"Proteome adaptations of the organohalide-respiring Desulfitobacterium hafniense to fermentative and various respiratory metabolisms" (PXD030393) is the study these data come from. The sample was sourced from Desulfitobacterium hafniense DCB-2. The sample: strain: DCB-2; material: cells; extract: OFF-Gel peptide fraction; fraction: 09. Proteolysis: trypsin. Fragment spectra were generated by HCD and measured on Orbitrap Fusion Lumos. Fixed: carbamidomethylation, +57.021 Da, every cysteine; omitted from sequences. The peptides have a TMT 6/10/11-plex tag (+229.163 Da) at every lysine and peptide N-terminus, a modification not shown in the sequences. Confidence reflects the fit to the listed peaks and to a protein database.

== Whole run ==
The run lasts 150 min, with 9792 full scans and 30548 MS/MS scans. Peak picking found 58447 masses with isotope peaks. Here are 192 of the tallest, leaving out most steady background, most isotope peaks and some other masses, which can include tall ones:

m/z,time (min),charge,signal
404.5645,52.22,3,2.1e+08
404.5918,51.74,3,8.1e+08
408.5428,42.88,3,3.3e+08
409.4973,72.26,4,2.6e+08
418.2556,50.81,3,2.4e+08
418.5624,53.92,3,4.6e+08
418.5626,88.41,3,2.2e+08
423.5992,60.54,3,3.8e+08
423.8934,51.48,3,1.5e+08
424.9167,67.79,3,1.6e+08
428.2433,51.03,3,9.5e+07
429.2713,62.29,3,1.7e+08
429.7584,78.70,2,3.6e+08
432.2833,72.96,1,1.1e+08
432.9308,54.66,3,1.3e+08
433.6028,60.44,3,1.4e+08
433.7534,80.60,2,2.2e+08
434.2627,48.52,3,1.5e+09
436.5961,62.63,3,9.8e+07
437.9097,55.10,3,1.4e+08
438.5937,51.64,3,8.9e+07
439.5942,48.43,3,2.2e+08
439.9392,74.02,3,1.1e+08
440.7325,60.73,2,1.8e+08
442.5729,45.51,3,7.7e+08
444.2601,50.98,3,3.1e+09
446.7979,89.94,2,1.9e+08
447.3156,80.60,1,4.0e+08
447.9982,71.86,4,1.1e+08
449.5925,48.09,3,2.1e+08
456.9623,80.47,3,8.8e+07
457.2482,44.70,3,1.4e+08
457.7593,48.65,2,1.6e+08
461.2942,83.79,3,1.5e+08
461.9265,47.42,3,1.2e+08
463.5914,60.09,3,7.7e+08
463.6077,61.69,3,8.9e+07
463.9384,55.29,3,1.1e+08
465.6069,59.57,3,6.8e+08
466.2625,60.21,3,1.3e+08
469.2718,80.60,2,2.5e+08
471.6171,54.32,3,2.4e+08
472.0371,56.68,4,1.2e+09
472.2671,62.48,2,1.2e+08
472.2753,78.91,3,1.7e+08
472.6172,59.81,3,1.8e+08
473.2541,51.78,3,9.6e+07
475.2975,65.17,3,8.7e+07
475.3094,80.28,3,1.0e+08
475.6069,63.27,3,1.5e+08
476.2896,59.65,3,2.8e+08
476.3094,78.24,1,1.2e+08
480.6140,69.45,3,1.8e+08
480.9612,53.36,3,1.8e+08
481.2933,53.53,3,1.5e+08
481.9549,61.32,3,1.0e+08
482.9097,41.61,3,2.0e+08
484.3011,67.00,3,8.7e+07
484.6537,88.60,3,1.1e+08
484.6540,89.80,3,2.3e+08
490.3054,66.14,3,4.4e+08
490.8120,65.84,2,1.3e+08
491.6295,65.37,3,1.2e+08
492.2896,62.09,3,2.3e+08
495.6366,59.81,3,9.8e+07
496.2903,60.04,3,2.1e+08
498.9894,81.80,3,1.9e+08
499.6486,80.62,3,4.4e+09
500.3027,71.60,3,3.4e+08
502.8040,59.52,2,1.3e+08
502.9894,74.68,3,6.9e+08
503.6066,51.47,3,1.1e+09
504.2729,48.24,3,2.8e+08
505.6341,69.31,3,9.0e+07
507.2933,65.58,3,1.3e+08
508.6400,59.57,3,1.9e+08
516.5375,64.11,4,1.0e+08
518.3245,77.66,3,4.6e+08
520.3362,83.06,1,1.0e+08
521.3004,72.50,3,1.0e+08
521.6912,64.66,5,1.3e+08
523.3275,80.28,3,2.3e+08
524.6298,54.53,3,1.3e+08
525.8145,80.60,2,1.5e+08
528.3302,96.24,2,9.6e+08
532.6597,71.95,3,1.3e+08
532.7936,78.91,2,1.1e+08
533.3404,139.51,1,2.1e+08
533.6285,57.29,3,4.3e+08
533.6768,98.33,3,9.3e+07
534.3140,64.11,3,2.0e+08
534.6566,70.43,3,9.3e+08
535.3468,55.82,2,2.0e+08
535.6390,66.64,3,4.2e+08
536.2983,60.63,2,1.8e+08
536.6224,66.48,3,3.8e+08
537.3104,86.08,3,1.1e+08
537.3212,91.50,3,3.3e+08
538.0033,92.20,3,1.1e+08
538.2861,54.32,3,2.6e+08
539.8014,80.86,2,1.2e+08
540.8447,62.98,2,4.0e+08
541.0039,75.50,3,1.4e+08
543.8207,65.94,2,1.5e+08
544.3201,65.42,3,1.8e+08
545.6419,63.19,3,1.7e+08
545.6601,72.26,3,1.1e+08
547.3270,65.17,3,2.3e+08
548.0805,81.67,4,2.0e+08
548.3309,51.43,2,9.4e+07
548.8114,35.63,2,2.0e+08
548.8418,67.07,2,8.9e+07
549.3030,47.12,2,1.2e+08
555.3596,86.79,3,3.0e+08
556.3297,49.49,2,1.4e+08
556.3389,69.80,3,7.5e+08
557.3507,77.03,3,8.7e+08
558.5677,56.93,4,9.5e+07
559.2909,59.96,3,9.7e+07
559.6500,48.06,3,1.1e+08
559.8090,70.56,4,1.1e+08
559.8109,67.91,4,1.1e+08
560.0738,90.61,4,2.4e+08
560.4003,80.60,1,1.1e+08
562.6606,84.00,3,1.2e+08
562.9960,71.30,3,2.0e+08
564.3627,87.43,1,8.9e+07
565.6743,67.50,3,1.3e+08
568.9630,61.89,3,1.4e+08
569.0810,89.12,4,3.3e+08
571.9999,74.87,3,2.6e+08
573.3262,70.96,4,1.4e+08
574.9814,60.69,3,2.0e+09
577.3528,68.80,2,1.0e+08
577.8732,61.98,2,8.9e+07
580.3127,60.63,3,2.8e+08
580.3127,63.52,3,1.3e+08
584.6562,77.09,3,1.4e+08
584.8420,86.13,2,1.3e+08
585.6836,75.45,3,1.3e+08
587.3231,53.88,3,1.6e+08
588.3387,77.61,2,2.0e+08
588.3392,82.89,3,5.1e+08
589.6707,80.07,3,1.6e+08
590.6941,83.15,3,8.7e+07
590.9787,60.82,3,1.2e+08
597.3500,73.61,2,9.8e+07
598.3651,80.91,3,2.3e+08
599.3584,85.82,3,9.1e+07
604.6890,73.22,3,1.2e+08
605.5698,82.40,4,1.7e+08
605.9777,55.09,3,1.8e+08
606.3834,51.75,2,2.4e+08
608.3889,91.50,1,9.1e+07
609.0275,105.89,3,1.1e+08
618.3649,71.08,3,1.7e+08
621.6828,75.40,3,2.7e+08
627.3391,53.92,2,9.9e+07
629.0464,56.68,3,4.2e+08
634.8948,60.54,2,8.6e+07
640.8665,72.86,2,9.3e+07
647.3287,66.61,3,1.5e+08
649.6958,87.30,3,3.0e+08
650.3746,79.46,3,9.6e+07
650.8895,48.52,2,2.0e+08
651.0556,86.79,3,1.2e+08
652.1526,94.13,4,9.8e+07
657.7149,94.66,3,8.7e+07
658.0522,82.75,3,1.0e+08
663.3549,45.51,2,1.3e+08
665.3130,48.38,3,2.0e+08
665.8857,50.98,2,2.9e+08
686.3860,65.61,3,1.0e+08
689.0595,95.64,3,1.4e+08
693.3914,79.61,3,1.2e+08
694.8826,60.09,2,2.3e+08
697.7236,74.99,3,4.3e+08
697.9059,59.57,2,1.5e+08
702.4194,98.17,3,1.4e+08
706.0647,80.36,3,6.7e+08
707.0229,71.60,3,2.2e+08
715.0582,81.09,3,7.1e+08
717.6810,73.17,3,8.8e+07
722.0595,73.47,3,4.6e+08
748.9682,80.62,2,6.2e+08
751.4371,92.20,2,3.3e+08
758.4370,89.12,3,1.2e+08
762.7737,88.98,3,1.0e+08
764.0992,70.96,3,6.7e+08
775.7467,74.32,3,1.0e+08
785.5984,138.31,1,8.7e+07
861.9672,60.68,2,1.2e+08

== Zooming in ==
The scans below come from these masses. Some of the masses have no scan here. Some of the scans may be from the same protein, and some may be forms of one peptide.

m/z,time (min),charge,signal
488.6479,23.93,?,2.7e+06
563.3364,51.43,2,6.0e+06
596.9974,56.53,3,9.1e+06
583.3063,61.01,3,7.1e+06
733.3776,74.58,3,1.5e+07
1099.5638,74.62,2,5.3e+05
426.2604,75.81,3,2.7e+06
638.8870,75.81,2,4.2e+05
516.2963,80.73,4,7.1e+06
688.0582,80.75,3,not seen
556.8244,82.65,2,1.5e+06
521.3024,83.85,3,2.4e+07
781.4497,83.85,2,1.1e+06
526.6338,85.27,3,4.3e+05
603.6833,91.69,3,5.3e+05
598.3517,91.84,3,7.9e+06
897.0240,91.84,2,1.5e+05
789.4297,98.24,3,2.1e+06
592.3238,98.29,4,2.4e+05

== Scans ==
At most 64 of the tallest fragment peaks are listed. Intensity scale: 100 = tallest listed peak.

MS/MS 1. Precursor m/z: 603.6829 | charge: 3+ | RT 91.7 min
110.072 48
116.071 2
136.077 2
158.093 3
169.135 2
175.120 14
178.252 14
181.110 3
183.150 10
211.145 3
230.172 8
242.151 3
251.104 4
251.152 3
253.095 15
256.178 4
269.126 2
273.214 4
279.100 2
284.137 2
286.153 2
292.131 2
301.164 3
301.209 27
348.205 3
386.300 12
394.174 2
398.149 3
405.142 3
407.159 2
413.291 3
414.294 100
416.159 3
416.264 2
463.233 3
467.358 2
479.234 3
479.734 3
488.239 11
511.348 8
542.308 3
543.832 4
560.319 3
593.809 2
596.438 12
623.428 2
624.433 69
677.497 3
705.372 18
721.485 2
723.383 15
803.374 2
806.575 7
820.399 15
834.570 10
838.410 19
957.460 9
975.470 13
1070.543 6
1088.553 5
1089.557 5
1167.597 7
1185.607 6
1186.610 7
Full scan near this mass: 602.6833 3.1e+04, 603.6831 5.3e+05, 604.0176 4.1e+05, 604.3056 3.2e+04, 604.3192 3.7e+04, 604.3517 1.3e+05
Peptide candidates: unidentified

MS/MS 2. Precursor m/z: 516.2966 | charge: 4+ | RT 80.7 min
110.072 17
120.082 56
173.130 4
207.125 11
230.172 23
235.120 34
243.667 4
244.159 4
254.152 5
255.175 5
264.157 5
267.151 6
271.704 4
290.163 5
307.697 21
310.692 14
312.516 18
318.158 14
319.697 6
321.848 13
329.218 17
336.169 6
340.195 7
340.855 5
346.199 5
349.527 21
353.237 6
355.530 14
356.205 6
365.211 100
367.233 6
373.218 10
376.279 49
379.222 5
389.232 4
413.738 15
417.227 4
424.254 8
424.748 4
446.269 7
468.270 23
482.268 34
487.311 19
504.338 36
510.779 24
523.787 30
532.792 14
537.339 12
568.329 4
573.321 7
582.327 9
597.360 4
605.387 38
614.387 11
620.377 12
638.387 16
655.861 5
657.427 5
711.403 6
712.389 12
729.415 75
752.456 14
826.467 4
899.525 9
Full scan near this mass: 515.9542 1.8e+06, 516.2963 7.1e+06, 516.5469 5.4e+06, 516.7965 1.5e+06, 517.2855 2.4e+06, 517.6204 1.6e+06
Peptide candidates:
* RLDDPHTVFFTQK (secure)
Peak labels:
376.279 y1
504.338 y2
605.387 y3
752.456 y4
899.525 y5
614.387 b3
307.697 b3²⁺
729.415 b4
365.211 b4²⁺
826.467 b5
413.738 b5²⁺
482.268 b6²⁺
321.848 b6³⁺
532.792 b7²⁺
355.530 b7³⁺
582.327 b8²⁺
655.861 b9²⁺
487.311 y2-NH3
244.159 y2-NH3²⁺
597.360 b3-NH3
711.403 b4-H2O
712.389 b4-NH3
356.205 b4-H2O²⁺
523.787 b7-H2O²⁺
573.321 b8-H2O²⁺
207.125 internal PH-CO
235.120 internal PH
318.158 internal PHT-H2O
336.169 internal PHT
110.072 imm H
120.082 imm F
230.172 intact tag

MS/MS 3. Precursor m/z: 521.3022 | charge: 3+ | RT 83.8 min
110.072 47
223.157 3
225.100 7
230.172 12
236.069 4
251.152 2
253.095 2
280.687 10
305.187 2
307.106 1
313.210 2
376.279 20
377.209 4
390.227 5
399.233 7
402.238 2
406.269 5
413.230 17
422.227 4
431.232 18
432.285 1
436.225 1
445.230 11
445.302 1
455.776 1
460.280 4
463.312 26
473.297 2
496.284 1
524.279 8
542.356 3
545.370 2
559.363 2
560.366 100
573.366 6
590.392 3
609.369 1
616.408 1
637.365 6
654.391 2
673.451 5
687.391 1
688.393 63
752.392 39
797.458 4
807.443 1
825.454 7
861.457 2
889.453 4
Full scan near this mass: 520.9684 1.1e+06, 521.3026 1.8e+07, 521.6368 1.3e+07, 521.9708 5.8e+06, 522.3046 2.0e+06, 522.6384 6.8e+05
Peptide candidates:
* M(ox)FLDHLPSK (secure)
Peak labels:
376.279 y1
463.312 y2
560.366 y3
280.687 y3²⁺
673.451 y4
377.209 b1
524.279 b2
637.365 b3
752.392 b4
889.453 b5
445.230 b5²⁺
445.302 y2-H2O
223.157 y2-H2O²⁺
542.356 y3-H2O
460.280 b2-CH4SO
573.366 b3-CH4SO
688.393 b4-CH4SO
825.454 b5-CH4SO
436.225 b5-H2O²⁺
496.284 a2
609.369 a3
861.457 a5
225.100 internal DH-CO
251.152 internal HL
253.095 internal DH
110.072 imm H
230.172 intact tag

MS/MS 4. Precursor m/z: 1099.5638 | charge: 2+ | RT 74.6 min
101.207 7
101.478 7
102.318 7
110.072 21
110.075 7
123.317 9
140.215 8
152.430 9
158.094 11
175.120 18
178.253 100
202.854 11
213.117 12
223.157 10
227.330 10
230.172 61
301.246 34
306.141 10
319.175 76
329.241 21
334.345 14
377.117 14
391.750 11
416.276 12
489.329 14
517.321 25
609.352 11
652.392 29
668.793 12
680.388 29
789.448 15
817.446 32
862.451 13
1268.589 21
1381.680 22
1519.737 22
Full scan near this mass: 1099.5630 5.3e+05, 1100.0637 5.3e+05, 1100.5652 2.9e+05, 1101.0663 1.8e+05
Peptide candidates:
* VSTYHLQGTTGYGLGDSGR (probable)
Peak labels:
175.120 y1
319.175 y3
1268.589 y13
1381.680 y14
329.241 b1
416.276 b2
517.321 b3
680.388 b4
817.446 b5
158.094 y1-NH3
301.246 a1
489.329 a3
652.392 a4
789.448 a5
110.072 imm H
230.172 intact tag

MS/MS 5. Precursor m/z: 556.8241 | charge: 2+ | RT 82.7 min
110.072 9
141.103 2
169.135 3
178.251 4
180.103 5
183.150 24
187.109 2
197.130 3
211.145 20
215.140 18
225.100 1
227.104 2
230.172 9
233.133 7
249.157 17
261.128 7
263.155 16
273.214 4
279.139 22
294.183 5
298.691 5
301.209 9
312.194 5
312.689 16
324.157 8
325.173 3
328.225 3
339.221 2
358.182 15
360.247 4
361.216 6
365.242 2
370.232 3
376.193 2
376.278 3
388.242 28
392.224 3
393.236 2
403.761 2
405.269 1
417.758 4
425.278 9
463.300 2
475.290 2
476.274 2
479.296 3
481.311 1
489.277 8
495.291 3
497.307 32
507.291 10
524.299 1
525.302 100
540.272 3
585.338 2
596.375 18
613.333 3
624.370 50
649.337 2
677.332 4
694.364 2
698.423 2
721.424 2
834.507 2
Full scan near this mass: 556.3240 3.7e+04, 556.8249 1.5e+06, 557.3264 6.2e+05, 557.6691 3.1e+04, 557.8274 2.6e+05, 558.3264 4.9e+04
Peptide candidates:
* ASHVPLM(ox)L (secure)
Peak labels:
279.139 y2
392.224 y3
489.277 y4
301.209 b1
388.242 b2
525.302 b3
624.370 b4
312.689 b4²⁺
721.424 b5
361.216 b5²⁺
834.507 b6
417.758 b6²⁺
215.140 y2-CH4SO
261.128 y2-H2O
328.225 y3-CH4SO
425.278 y4-CH4SO
370.232 b2-H2O
507.291 b3-H2O
273.214 a1
360.247 a2
497.307 a3
596.375 a4
169.135 internal VP-CO
183.150 internal PL-CO
197.130 internal VP
211.145 internal PL
225.100 internal SH
358.182 internal PLM(ox)
110.072 imm H
230.172 intact tag

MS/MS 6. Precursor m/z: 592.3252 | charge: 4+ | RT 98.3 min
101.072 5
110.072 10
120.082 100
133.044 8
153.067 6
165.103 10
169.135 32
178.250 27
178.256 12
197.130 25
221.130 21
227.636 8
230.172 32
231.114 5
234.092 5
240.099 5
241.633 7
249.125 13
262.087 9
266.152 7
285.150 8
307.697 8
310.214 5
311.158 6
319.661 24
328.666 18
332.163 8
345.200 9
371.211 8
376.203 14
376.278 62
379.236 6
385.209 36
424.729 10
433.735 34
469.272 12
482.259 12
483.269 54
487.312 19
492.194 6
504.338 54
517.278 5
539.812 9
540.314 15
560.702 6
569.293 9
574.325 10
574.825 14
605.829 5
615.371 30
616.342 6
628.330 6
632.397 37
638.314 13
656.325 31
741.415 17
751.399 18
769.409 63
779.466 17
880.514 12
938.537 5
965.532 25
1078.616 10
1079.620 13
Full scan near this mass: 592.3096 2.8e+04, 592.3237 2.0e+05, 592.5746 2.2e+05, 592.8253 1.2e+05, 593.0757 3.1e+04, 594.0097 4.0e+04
Peptide candidates:
* DHSSLPVICTFTFQQK (secure)
Peak labels:
376.278 y1
504.338 y2
632.397 y3
779.466 y4
880.514 y5
345.200 b1
482.259 b2
241.633 b2²⁺
569.293 b3
285.150 b3²⁺
656.325 b4
328.666 b4²⁺
769.409 b5
385.209 b5²⁺
433.735 b6²⁺
965.532 b7
483.269 b7²⁺
1078.616 b8
539.812 b8²⁺
487.312 y2-NH3
615.371 y3-NH3
638.314 b4-H2O
319.661 b4-H2O²⁺
751.399 b5-H2O
376.203 b5-H2O²⁺
424.729 b6-H2O²⁺
628.330 a4
741.415 a5
169.135 internal PV-CO
197.130 internal PV
221.130 internal TF-CO
231.114 internal TF-H2O
234.092 internal CT-CO
249.125 internal TF
262.087 internal CT
310.214 internal LPV
101.072 imm Q
110.072 imm H
120.082 imm F
133.044 imm C(cam)
230.172 intact tag

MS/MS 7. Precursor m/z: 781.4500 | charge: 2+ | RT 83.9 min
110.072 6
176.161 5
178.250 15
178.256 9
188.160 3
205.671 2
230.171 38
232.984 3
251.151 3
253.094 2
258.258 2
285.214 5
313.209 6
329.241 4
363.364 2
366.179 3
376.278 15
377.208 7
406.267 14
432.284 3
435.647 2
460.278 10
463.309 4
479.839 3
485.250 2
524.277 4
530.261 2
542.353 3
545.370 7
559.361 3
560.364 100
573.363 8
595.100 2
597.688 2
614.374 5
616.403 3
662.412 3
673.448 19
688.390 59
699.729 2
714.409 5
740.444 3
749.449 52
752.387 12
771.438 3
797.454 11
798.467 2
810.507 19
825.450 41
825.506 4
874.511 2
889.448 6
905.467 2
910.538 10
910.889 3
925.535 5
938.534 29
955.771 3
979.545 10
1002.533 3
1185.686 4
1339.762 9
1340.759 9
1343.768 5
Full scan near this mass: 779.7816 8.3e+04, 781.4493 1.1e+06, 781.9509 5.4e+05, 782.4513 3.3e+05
Same neutral mass as scan 3, at another charge and at about the same time. Shared peaks include scan 3's b1, b2, b4, b5, y1, y2, y3 and y4.
Peptide candidates:
* M(ox)FLDHLPSK (secure)
Peak labels:
376.278 y1
463.309 y2
560.364 y3
673.448 y4
810.507 y5
925.535 y6
1185.686 y8
377.208 b1
524.277 b2
752.387 b4
889.448 b5
1002.533 b6
542.353 y3-H2O
460.278 b2-CH4SO
573.363 b3-CH4SO
688.390 b4-CH4SO
825.450 b5-CH4SO
938.534 b6-CH4SO
749.449 precursor-CH4SO²⁺
366.179 internal LDH
110.072 imm H
230.171 intact tag

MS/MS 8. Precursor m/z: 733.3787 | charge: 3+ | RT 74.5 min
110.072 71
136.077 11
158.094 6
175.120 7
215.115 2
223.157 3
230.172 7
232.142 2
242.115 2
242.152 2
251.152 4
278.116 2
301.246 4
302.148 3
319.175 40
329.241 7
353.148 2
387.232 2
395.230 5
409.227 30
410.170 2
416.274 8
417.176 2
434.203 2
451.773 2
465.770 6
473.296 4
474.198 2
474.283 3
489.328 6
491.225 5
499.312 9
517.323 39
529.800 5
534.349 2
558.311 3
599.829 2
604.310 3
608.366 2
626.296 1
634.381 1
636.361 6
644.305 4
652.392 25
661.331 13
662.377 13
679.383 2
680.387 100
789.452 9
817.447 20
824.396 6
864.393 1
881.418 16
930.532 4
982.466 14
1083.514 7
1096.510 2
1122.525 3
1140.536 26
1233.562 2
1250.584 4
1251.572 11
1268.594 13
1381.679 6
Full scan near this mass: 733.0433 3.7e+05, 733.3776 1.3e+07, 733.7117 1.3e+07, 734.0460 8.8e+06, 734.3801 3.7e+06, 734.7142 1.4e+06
The same neutral mass as scan 4, in a different charge state and at about the same time. Recurring here: that scan's b2, b3, b4, b5, y1, y3, y13 and y14.
Peptide candidates:
* VSTYHLQGTTGYGLGDSGR (secure)
Peak labels:
175.120 y1
232.142 y2
319.175 y3
434.203 y4
491.225 y5
604.310 y6
661.331 y7
824.396 y8
881.418 y9
982.466 y10
1083.514 y11
1140.536 y12
1268.594 y13
1381.679 y14
329.241 b1
416.274 b2
517.323 b3
680.387 b4
817.447 b5
409.227 b5²⁺
930.532 b6
465.770 b6²⁺
529.800 b7²⁺
558.311 b8²⁺
158.094 y1-NH3
215.115 y2-NH3
302.148 y3-NH3
417.176 y4-NH3
474.198 y5-NH3
644.305 y7-NH3
864.393 y9-NH3
1122.525 y12-H2O
1250.584 y13-H2O
1251.572 y13-NH3
499.312 b3-H2O
662.377 b4-H2O
599.829 b9-H2O²⁺
301.246 a1
489.328 a3
652.392 a4
789.452 a5
223.157 internal HL-CO
242.152 internal LQ
251.152 internal HL
278.116 internal GYG
110.072 imm H
136.077 imm Y
230.172 intact tag

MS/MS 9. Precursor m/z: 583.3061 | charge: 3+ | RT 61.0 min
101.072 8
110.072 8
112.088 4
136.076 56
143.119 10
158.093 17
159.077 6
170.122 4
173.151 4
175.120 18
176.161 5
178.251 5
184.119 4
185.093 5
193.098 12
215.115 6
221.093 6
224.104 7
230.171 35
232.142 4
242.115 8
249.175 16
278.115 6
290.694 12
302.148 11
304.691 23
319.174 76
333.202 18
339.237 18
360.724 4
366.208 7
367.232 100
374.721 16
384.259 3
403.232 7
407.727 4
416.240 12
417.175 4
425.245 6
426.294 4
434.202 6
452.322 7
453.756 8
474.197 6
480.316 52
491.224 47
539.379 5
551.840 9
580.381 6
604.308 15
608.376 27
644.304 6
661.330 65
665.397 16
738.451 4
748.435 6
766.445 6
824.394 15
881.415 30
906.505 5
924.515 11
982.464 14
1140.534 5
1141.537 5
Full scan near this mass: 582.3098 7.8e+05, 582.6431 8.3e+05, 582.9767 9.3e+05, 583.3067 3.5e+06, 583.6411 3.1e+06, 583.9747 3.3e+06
Relative to scan 4, the neutral mass is about 450.22 Da lighter. The peaks in common include scan 4's y1 and y3. Shifted by that mass: that scan's b5 to 367.232 (b1 here).
Peptide candidates:
* HLQGTTGYGLGDSGR (secure)
Peak labels:
175.120 y1
232.142 y2
319.174 y3
434.202 y4
491.224 y5
604.308 y6
661.330 y7
824.394 y8
881.415 y9
982.464 y10
1140.534 y12
367.232 b1
184.119 b1²⁺
480.316 b2
608.376 b3
304.691 b3²⁺
665.397 b4
333.202 b4²⁺
766.445 b5
924.515 b7
158.093 y1-NH3
215.115 y2-NH3
302.148 y3-NH3
417.175 y4-NH3
474.197 y5-NH3
644.304 y7-NH3
748.435 b5-H2O
374.721 b5-H2O²⁺
425.245 b6-H2O²⁺
906.505 b7-H2O
453.756 b7-H2O²⁺
339.237 a1
452.322 a2
580.381 a3
738.451 a5
159.077 internal GT
193.098 internal GY-CO
221.093 internal GY
278.115 internal GYG
101.072 imm Q
110.072 imm H
112.088 imm R-NH3
136.076 imm Y
230.171 intact tag
1141.537 y12 13C

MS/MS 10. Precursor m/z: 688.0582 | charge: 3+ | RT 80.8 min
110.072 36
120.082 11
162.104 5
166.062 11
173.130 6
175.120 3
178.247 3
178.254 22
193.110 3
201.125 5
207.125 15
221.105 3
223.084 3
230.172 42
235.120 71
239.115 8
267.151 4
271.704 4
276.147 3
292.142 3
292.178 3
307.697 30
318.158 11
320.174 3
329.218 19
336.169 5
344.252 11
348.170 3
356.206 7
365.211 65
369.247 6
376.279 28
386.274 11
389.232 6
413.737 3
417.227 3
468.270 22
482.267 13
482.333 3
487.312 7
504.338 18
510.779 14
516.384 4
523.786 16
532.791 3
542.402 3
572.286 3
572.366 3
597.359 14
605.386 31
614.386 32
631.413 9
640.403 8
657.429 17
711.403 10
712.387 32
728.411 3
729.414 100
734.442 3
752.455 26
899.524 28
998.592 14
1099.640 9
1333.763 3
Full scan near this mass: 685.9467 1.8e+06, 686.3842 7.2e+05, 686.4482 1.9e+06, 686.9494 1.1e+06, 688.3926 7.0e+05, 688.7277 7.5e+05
The same neutral mass as scan 2, at another charge and at about the same time. Shared peaks include that scan's b5²⁺, b6²⁺, b7²⁺, y1, y2, y3, y4 and y5.
Peptide candidates:
* RLDDPHTVFFTQK (secure)
Peak labels:
376.279 y1
504.338 y2
605.386 y3
752.455 y4
899.524 y5
998.592 y6
1099.640 y7
1333.763 y9
386.274 b1
614.386 b3
307.697 b3²⁺
729.414 b4
365.211 b4²⁺
413.737 b5²⁺
482.267 b6²⁺
532.791 b7²⁺
487.312 y2-NH3
734.442 y4-H2O
482.333 b2-NH3
597.359 b3-NH3
711.403 b4-H2O
712.387 b4-NH3
356.206 b4-H2O²⁺
523.786 b7-H2O²⁺
173.130 internal TV-CO
201.125 internal TV
207.125 internal PH-CO
221.105 internal HT-H2O
235.120 internal PH
239.115 internal HT
318.158 internal PHT-H2O
336.169 internal PHT
110.072 imm H
120.082 imm F
230.172 intact tag

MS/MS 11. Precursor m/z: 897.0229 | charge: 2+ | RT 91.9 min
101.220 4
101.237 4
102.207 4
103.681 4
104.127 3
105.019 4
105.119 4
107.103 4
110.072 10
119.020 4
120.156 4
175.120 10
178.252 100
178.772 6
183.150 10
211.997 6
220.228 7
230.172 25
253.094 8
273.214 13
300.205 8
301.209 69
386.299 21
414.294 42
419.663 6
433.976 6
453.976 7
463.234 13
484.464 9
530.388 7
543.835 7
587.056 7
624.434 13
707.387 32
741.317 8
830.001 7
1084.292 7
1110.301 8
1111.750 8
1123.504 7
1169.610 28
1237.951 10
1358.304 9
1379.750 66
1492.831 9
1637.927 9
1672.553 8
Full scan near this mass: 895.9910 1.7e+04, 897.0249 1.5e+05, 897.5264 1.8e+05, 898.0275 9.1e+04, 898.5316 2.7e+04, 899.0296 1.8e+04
Peptide candidates:
* AIPLPLHDYQLQR (probable)
Peak labels:
175.120 y1
707.387 y5
1169.610 y9
1379.750 y11
1492.831 y12
301.209 b1
414.294 b2
624.434 b4
543.835 b8²⁺
273.214 a1
386.299 a2
253.094 internal HD
463.234 internal PLHD
110.072 imm H
230.172 intact tag

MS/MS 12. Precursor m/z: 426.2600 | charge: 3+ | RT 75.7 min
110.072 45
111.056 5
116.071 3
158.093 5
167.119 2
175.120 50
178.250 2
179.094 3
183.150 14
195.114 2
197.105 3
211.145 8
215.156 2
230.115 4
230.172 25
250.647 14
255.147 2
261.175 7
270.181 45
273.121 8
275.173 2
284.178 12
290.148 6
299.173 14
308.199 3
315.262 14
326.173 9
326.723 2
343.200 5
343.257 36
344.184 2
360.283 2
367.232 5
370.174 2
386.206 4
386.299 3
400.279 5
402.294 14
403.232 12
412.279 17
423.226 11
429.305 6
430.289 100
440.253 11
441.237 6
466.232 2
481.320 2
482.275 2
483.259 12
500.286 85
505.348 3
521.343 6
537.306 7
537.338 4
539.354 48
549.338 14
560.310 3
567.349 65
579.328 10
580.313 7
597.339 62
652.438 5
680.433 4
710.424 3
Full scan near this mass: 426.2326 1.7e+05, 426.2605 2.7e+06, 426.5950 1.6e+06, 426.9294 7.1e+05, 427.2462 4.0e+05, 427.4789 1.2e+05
Peptide candidates:
* LSHLPPLDR (secure)
Peak labels:
175.120 y1
290.148 y2
403.232 y3
500.286 y4
250.647 y4²⁺
597.339 y5
299.173 y5²⁺
710.424 y6
343.257 b1
430.289 b2
567.349 b3
284.178 b3²⁺
680.433 b4
158.093 y1-NH3
273.121 y2-NH3
386.206 y3-NH3
482.275 y4-H2O
483.259 y4-NH3
579.328 y5-H2O
580.313 y5-NH3
412.279 b2-H2O
549.338 b3-H2O
275.173 b3-H2O²⁺
315.262 a1
402.294 a2
539.354 a3
652.438 a4
167.119 internal PP-CO
183.150 internal LP-CO
195.114 internal PP
211.145 internal LP
308.199 internal LPP
326.173 internal PLD
423.226 internal PPLD
110.072 imm H
230.172 intact tag

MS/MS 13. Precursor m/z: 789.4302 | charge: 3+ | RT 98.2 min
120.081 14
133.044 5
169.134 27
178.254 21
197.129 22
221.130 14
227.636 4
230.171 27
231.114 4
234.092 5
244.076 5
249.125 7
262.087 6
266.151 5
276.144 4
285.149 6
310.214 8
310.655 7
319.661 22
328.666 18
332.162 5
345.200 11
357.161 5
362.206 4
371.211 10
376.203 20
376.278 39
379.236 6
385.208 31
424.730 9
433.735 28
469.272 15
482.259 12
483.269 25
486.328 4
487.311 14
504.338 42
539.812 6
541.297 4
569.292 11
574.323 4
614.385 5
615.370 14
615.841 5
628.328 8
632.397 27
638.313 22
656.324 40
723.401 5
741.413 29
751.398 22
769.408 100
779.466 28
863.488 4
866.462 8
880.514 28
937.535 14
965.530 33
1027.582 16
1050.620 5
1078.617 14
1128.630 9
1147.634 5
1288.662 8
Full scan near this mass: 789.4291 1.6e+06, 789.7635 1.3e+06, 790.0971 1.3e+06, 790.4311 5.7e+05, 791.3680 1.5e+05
The same neutral mass as scan 6, in a different charge state and at about the same time. Shared peaks include that scan's b7²⁺, b8, b8²⁺, y1, y2, y3, y4 and y5.
Peptide candidates:
* DHSSLPVICTFTFQQK (secure)
Peak labels:
376.278 y1
504.338 y2
632.397 y3
779.466 y4
880.514 y5
1027.582 y6
1128.630 y7
1288.662 y8
345.200 b1
482.259 b2
569.292 b3
285.149 b3²⁺
656.324 b4
328.666 b4²⁺
769.408 b5
385.208 b5²⁺
866.462 b6
433.735 b6²⁺
965.530 b7
483.269 b7²⁺
1078.617 b8
539.812 b8²⁺
486.328 y2-H2O
487.311 y2-NH3
614.385 y3-H2O
615.370 y3-NH3
863.488 y5-NH3
276.144 b3-H2O²⁺
638.313 b4-H2O
319.661 b4-H2O²⁺
751.398 b5-H2O
376.203 b5-H2O²⁺
424.730 b6-H2O²⁺
541.297 a3
628.328 a4
741.413 a5
937.535 a7
1050.620 a8
169.134 internal PV-CO
197.129 internal PV
221.130 internal TF-CO
231.114 internal TF-H2O
234.092 internal CT-CO
244.076 internal CT-H2O
249.125 internal TF
262.087 internal CT
310.214 internal LPV
120.081 imm F
133.044 imm C(cam)
230.171 intact tag

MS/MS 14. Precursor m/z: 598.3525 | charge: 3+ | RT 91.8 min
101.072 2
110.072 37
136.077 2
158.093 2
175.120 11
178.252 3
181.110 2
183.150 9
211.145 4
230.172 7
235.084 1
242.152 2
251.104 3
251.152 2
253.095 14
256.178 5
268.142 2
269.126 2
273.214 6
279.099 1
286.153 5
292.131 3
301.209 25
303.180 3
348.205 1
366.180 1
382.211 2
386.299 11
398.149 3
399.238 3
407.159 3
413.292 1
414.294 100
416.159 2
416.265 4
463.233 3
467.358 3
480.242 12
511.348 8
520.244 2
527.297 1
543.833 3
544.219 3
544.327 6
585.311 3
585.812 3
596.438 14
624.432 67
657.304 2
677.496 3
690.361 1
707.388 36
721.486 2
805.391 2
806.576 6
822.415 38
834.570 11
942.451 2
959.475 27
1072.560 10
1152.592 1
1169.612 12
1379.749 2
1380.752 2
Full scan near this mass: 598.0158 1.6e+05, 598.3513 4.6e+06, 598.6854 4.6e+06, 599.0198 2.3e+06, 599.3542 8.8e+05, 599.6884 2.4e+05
Same neutral mass as scan 11, at another charge and at about the same time. Recurring here: that scan's b1, b2, b4, b8²⁺, y1, y5, y9 and y11.
Peptide candidates:
* AIPLPLHDYQLQR (secure)
Peak labels:
175.120 y1
303.180 y2
416.265 y3
544.327 y4
707.388 y5
822.415 y6
959.475 y7
480.242 y7²⁺
1072.560 y8
1169.612 y9
585.311 y9²⁺
1379.749 y11
301.209 b1
414.294 b2
511.348 b3
624.432 b4
721.486 b5
834.570 b6
543.833 b8²⁺
158.093 y1-NH3
286.153 y2-NH3
399.238 y3-NH3
527.297 y4-NH3
690.361 y5-NH3
805.391 y6-NH3
942.451 y7-NH3
1152.592 y9-NH3
273.214 a1
386.299 a2
596.438 a4
806.576 a6
183.150 internal IP-CO
211.145 internal IP
242.152 internal QL
251.104 internal DY-CO
251.152 internal LH
253.095 internal HD
279.099 internal DY
292.131 internal YQ
348.205 internal PLH
366.180 internal LHD
407.159 internal DYQ
416.159 internal HDY
463.233 internal PLHD
520.244 internal DYQL
544.219 internal HDYQ
101.072 imm Q
110.072 imm H
136.077 imm Y
230.172 intact tag
585.812 y9²⁺ 13C
1380.752 y11 13C

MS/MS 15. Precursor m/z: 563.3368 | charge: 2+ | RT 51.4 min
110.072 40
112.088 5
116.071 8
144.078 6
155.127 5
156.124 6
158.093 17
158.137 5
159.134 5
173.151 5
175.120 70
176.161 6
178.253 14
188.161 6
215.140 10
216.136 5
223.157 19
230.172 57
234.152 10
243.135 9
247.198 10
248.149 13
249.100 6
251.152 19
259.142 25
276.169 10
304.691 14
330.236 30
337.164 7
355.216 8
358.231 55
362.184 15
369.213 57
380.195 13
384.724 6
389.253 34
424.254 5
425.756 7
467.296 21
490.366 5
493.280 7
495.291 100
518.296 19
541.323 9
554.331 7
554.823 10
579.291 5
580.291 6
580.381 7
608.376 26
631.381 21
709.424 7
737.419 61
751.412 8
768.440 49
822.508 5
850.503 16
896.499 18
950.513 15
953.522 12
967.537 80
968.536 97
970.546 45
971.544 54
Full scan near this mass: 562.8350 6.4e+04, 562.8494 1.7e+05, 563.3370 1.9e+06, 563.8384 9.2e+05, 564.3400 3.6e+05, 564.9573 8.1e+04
Peptide candidates:
* QHIEITR (secure)
Peak labels:
175.120 y1
276.169 y2
389.253 y3
518.296 y4
631.381 y5
768.440 y6
384.724 y6²⁺
358.231 b1
495.291 b2
608.376 b3
737.419 b4
369.213 b4²⁺
850.503 b5
425.756 b5²⁺
158.093 y1-NH3
259.142 y2-NH3
751.412 y6-NH3
330.236 a1
467.296 a2
580.381 a3
709.424 a4
822.508 a5
554.331 precursor-H2O²⁺
554.823 precursor-NH3²⁺
215.140 internal IT
223.157 internal HI-CO
243.135 internal IE
251.152 internal HI
362.184 internal HIE-H2O
380.195 internal HIE
493.280 internal HIEI
110.072 imm H
112.088 imm R-NH3
230.172 intact tag

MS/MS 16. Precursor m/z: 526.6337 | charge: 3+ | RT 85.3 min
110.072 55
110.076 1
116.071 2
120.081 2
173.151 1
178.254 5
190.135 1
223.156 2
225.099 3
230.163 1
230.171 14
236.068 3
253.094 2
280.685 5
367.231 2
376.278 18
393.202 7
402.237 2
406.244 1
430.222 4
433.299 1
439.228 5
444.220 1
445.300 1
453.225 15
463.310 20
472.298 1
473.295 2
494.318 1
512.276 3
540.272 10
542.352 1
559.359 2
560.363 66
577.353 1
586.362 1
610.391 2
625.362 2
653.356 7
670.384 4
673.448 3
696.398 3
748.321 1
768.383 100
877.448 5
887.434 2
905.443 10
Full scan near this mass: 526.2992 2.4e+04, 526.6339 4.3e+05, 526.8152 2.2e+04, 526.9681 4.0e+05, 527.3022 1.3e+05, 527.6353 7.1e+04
Relative to scan 7, the neutral mass is about 15.99 Da heavier. The peaks in common include scan 7's y1, y2, y3 and y4. Moved by the same mass: scan 7's b1 to 393.202, b2 to 540.272, b4 to 768.383, b5 to 905.443.
Peptide candidates:
* M(diox)FLDHLPSK (probable)
Peak labels:
376.278 y1
463.310 y2
560.363 y3
280.685 y3²⁺
673.448 y4
393.202 b1
540.272 b2
653.356 b3
768.383 b4
905.443 b5
453.225 b5²⁺
445.300 y2-H2O
223.156 y2-H2O²⁺
542.352 y3-H2O
887.434 b5-H2O
444.220 b5-H2O²⁺
512.276 a2
625.362 a3
877.448 a5
225.099 internal DH-CO
253.094 internal DH
110.072 imm H
120.081 imm F
230.171 intact tag

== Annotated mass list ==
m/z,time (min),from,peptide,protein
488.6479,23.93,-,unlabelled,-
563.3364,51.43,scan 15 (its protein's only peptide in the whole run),QHIEITR,trpS (rests on one peptide)
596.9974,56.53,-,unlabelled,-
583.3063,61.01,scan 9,HLQGTTGYGLGDSGR,Aluminium resistance family protein (B8FWD7)
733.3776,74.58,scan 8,VSTYHLQGTTGYGLGDSGR,Aluminium resistance family protein (B8FWD7)
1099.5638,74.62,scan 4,VSTYHLQGTTGYGLGDSGR,Aluminium resistance family protein (B8FWD7)
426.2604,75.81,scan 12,LSHLPPLDR,ispG
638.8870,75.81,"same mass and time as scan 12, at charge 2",LSHLPPLDR,ispG
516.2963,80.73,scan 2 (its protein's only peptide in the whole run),RLDDPHTVFFTQK,Carboxyl-terminal protease (B8FVN0) (rests on one peptide)
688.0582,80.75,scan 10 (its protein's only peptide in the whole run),RLDDPHTVFFTQK,Carboxyl-terminal protease (B8FVN0) (rests on one peptide)
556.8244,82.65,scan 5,ASHVPLM(ox)L,ispG
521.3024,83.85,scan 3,M(ox)FLDHLPSK,Aluminium resistance family protein (B8FWD7)
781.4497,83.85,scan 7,M(ox)FLDHLPSK,Aluminium resistance family protein (B8FWD7)
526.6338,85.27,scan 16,M(diox)FLDHLPSK,Aluminium resistance family protein (B8FWD7)
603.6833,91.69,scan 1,unlabelled,-
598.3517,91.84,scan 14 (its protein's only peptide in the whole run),AIPLPLHDYQLQR,rodA (rests on one peptide)
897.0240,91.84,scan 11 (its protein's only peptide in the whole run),AIPLPLHDYQLQR,rodA (rests on one peptide)
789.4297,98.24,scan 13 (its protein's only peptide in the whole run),DHSSLPVICTFTFQQK,Homocysteine S-methyltransferase (B8FX16) (rests on one peptide)
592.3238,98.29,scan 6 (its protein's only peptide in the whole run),DHSSLPVICTFTFQQK,Homocysteine S-methyltransferase (B8FX16) (rests on one peptide)

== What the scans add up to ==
- Scans 3, 4, 7, 8, 9 and 16: 3 peptides of Aluminium resistance family protein (Dhaf_2723, B8FWD7). These scans cover residues 1-9 and 48-66 of its 420 residues.
- Scans 5 and 12: 2 peptides of 4-hydroxy-3-methylbut-2-en-1-yl diphosphate synthase (flavodoxin) (ispG, B8FR29). These scans cover residues 176-183 and 285-293 of its 364 residues.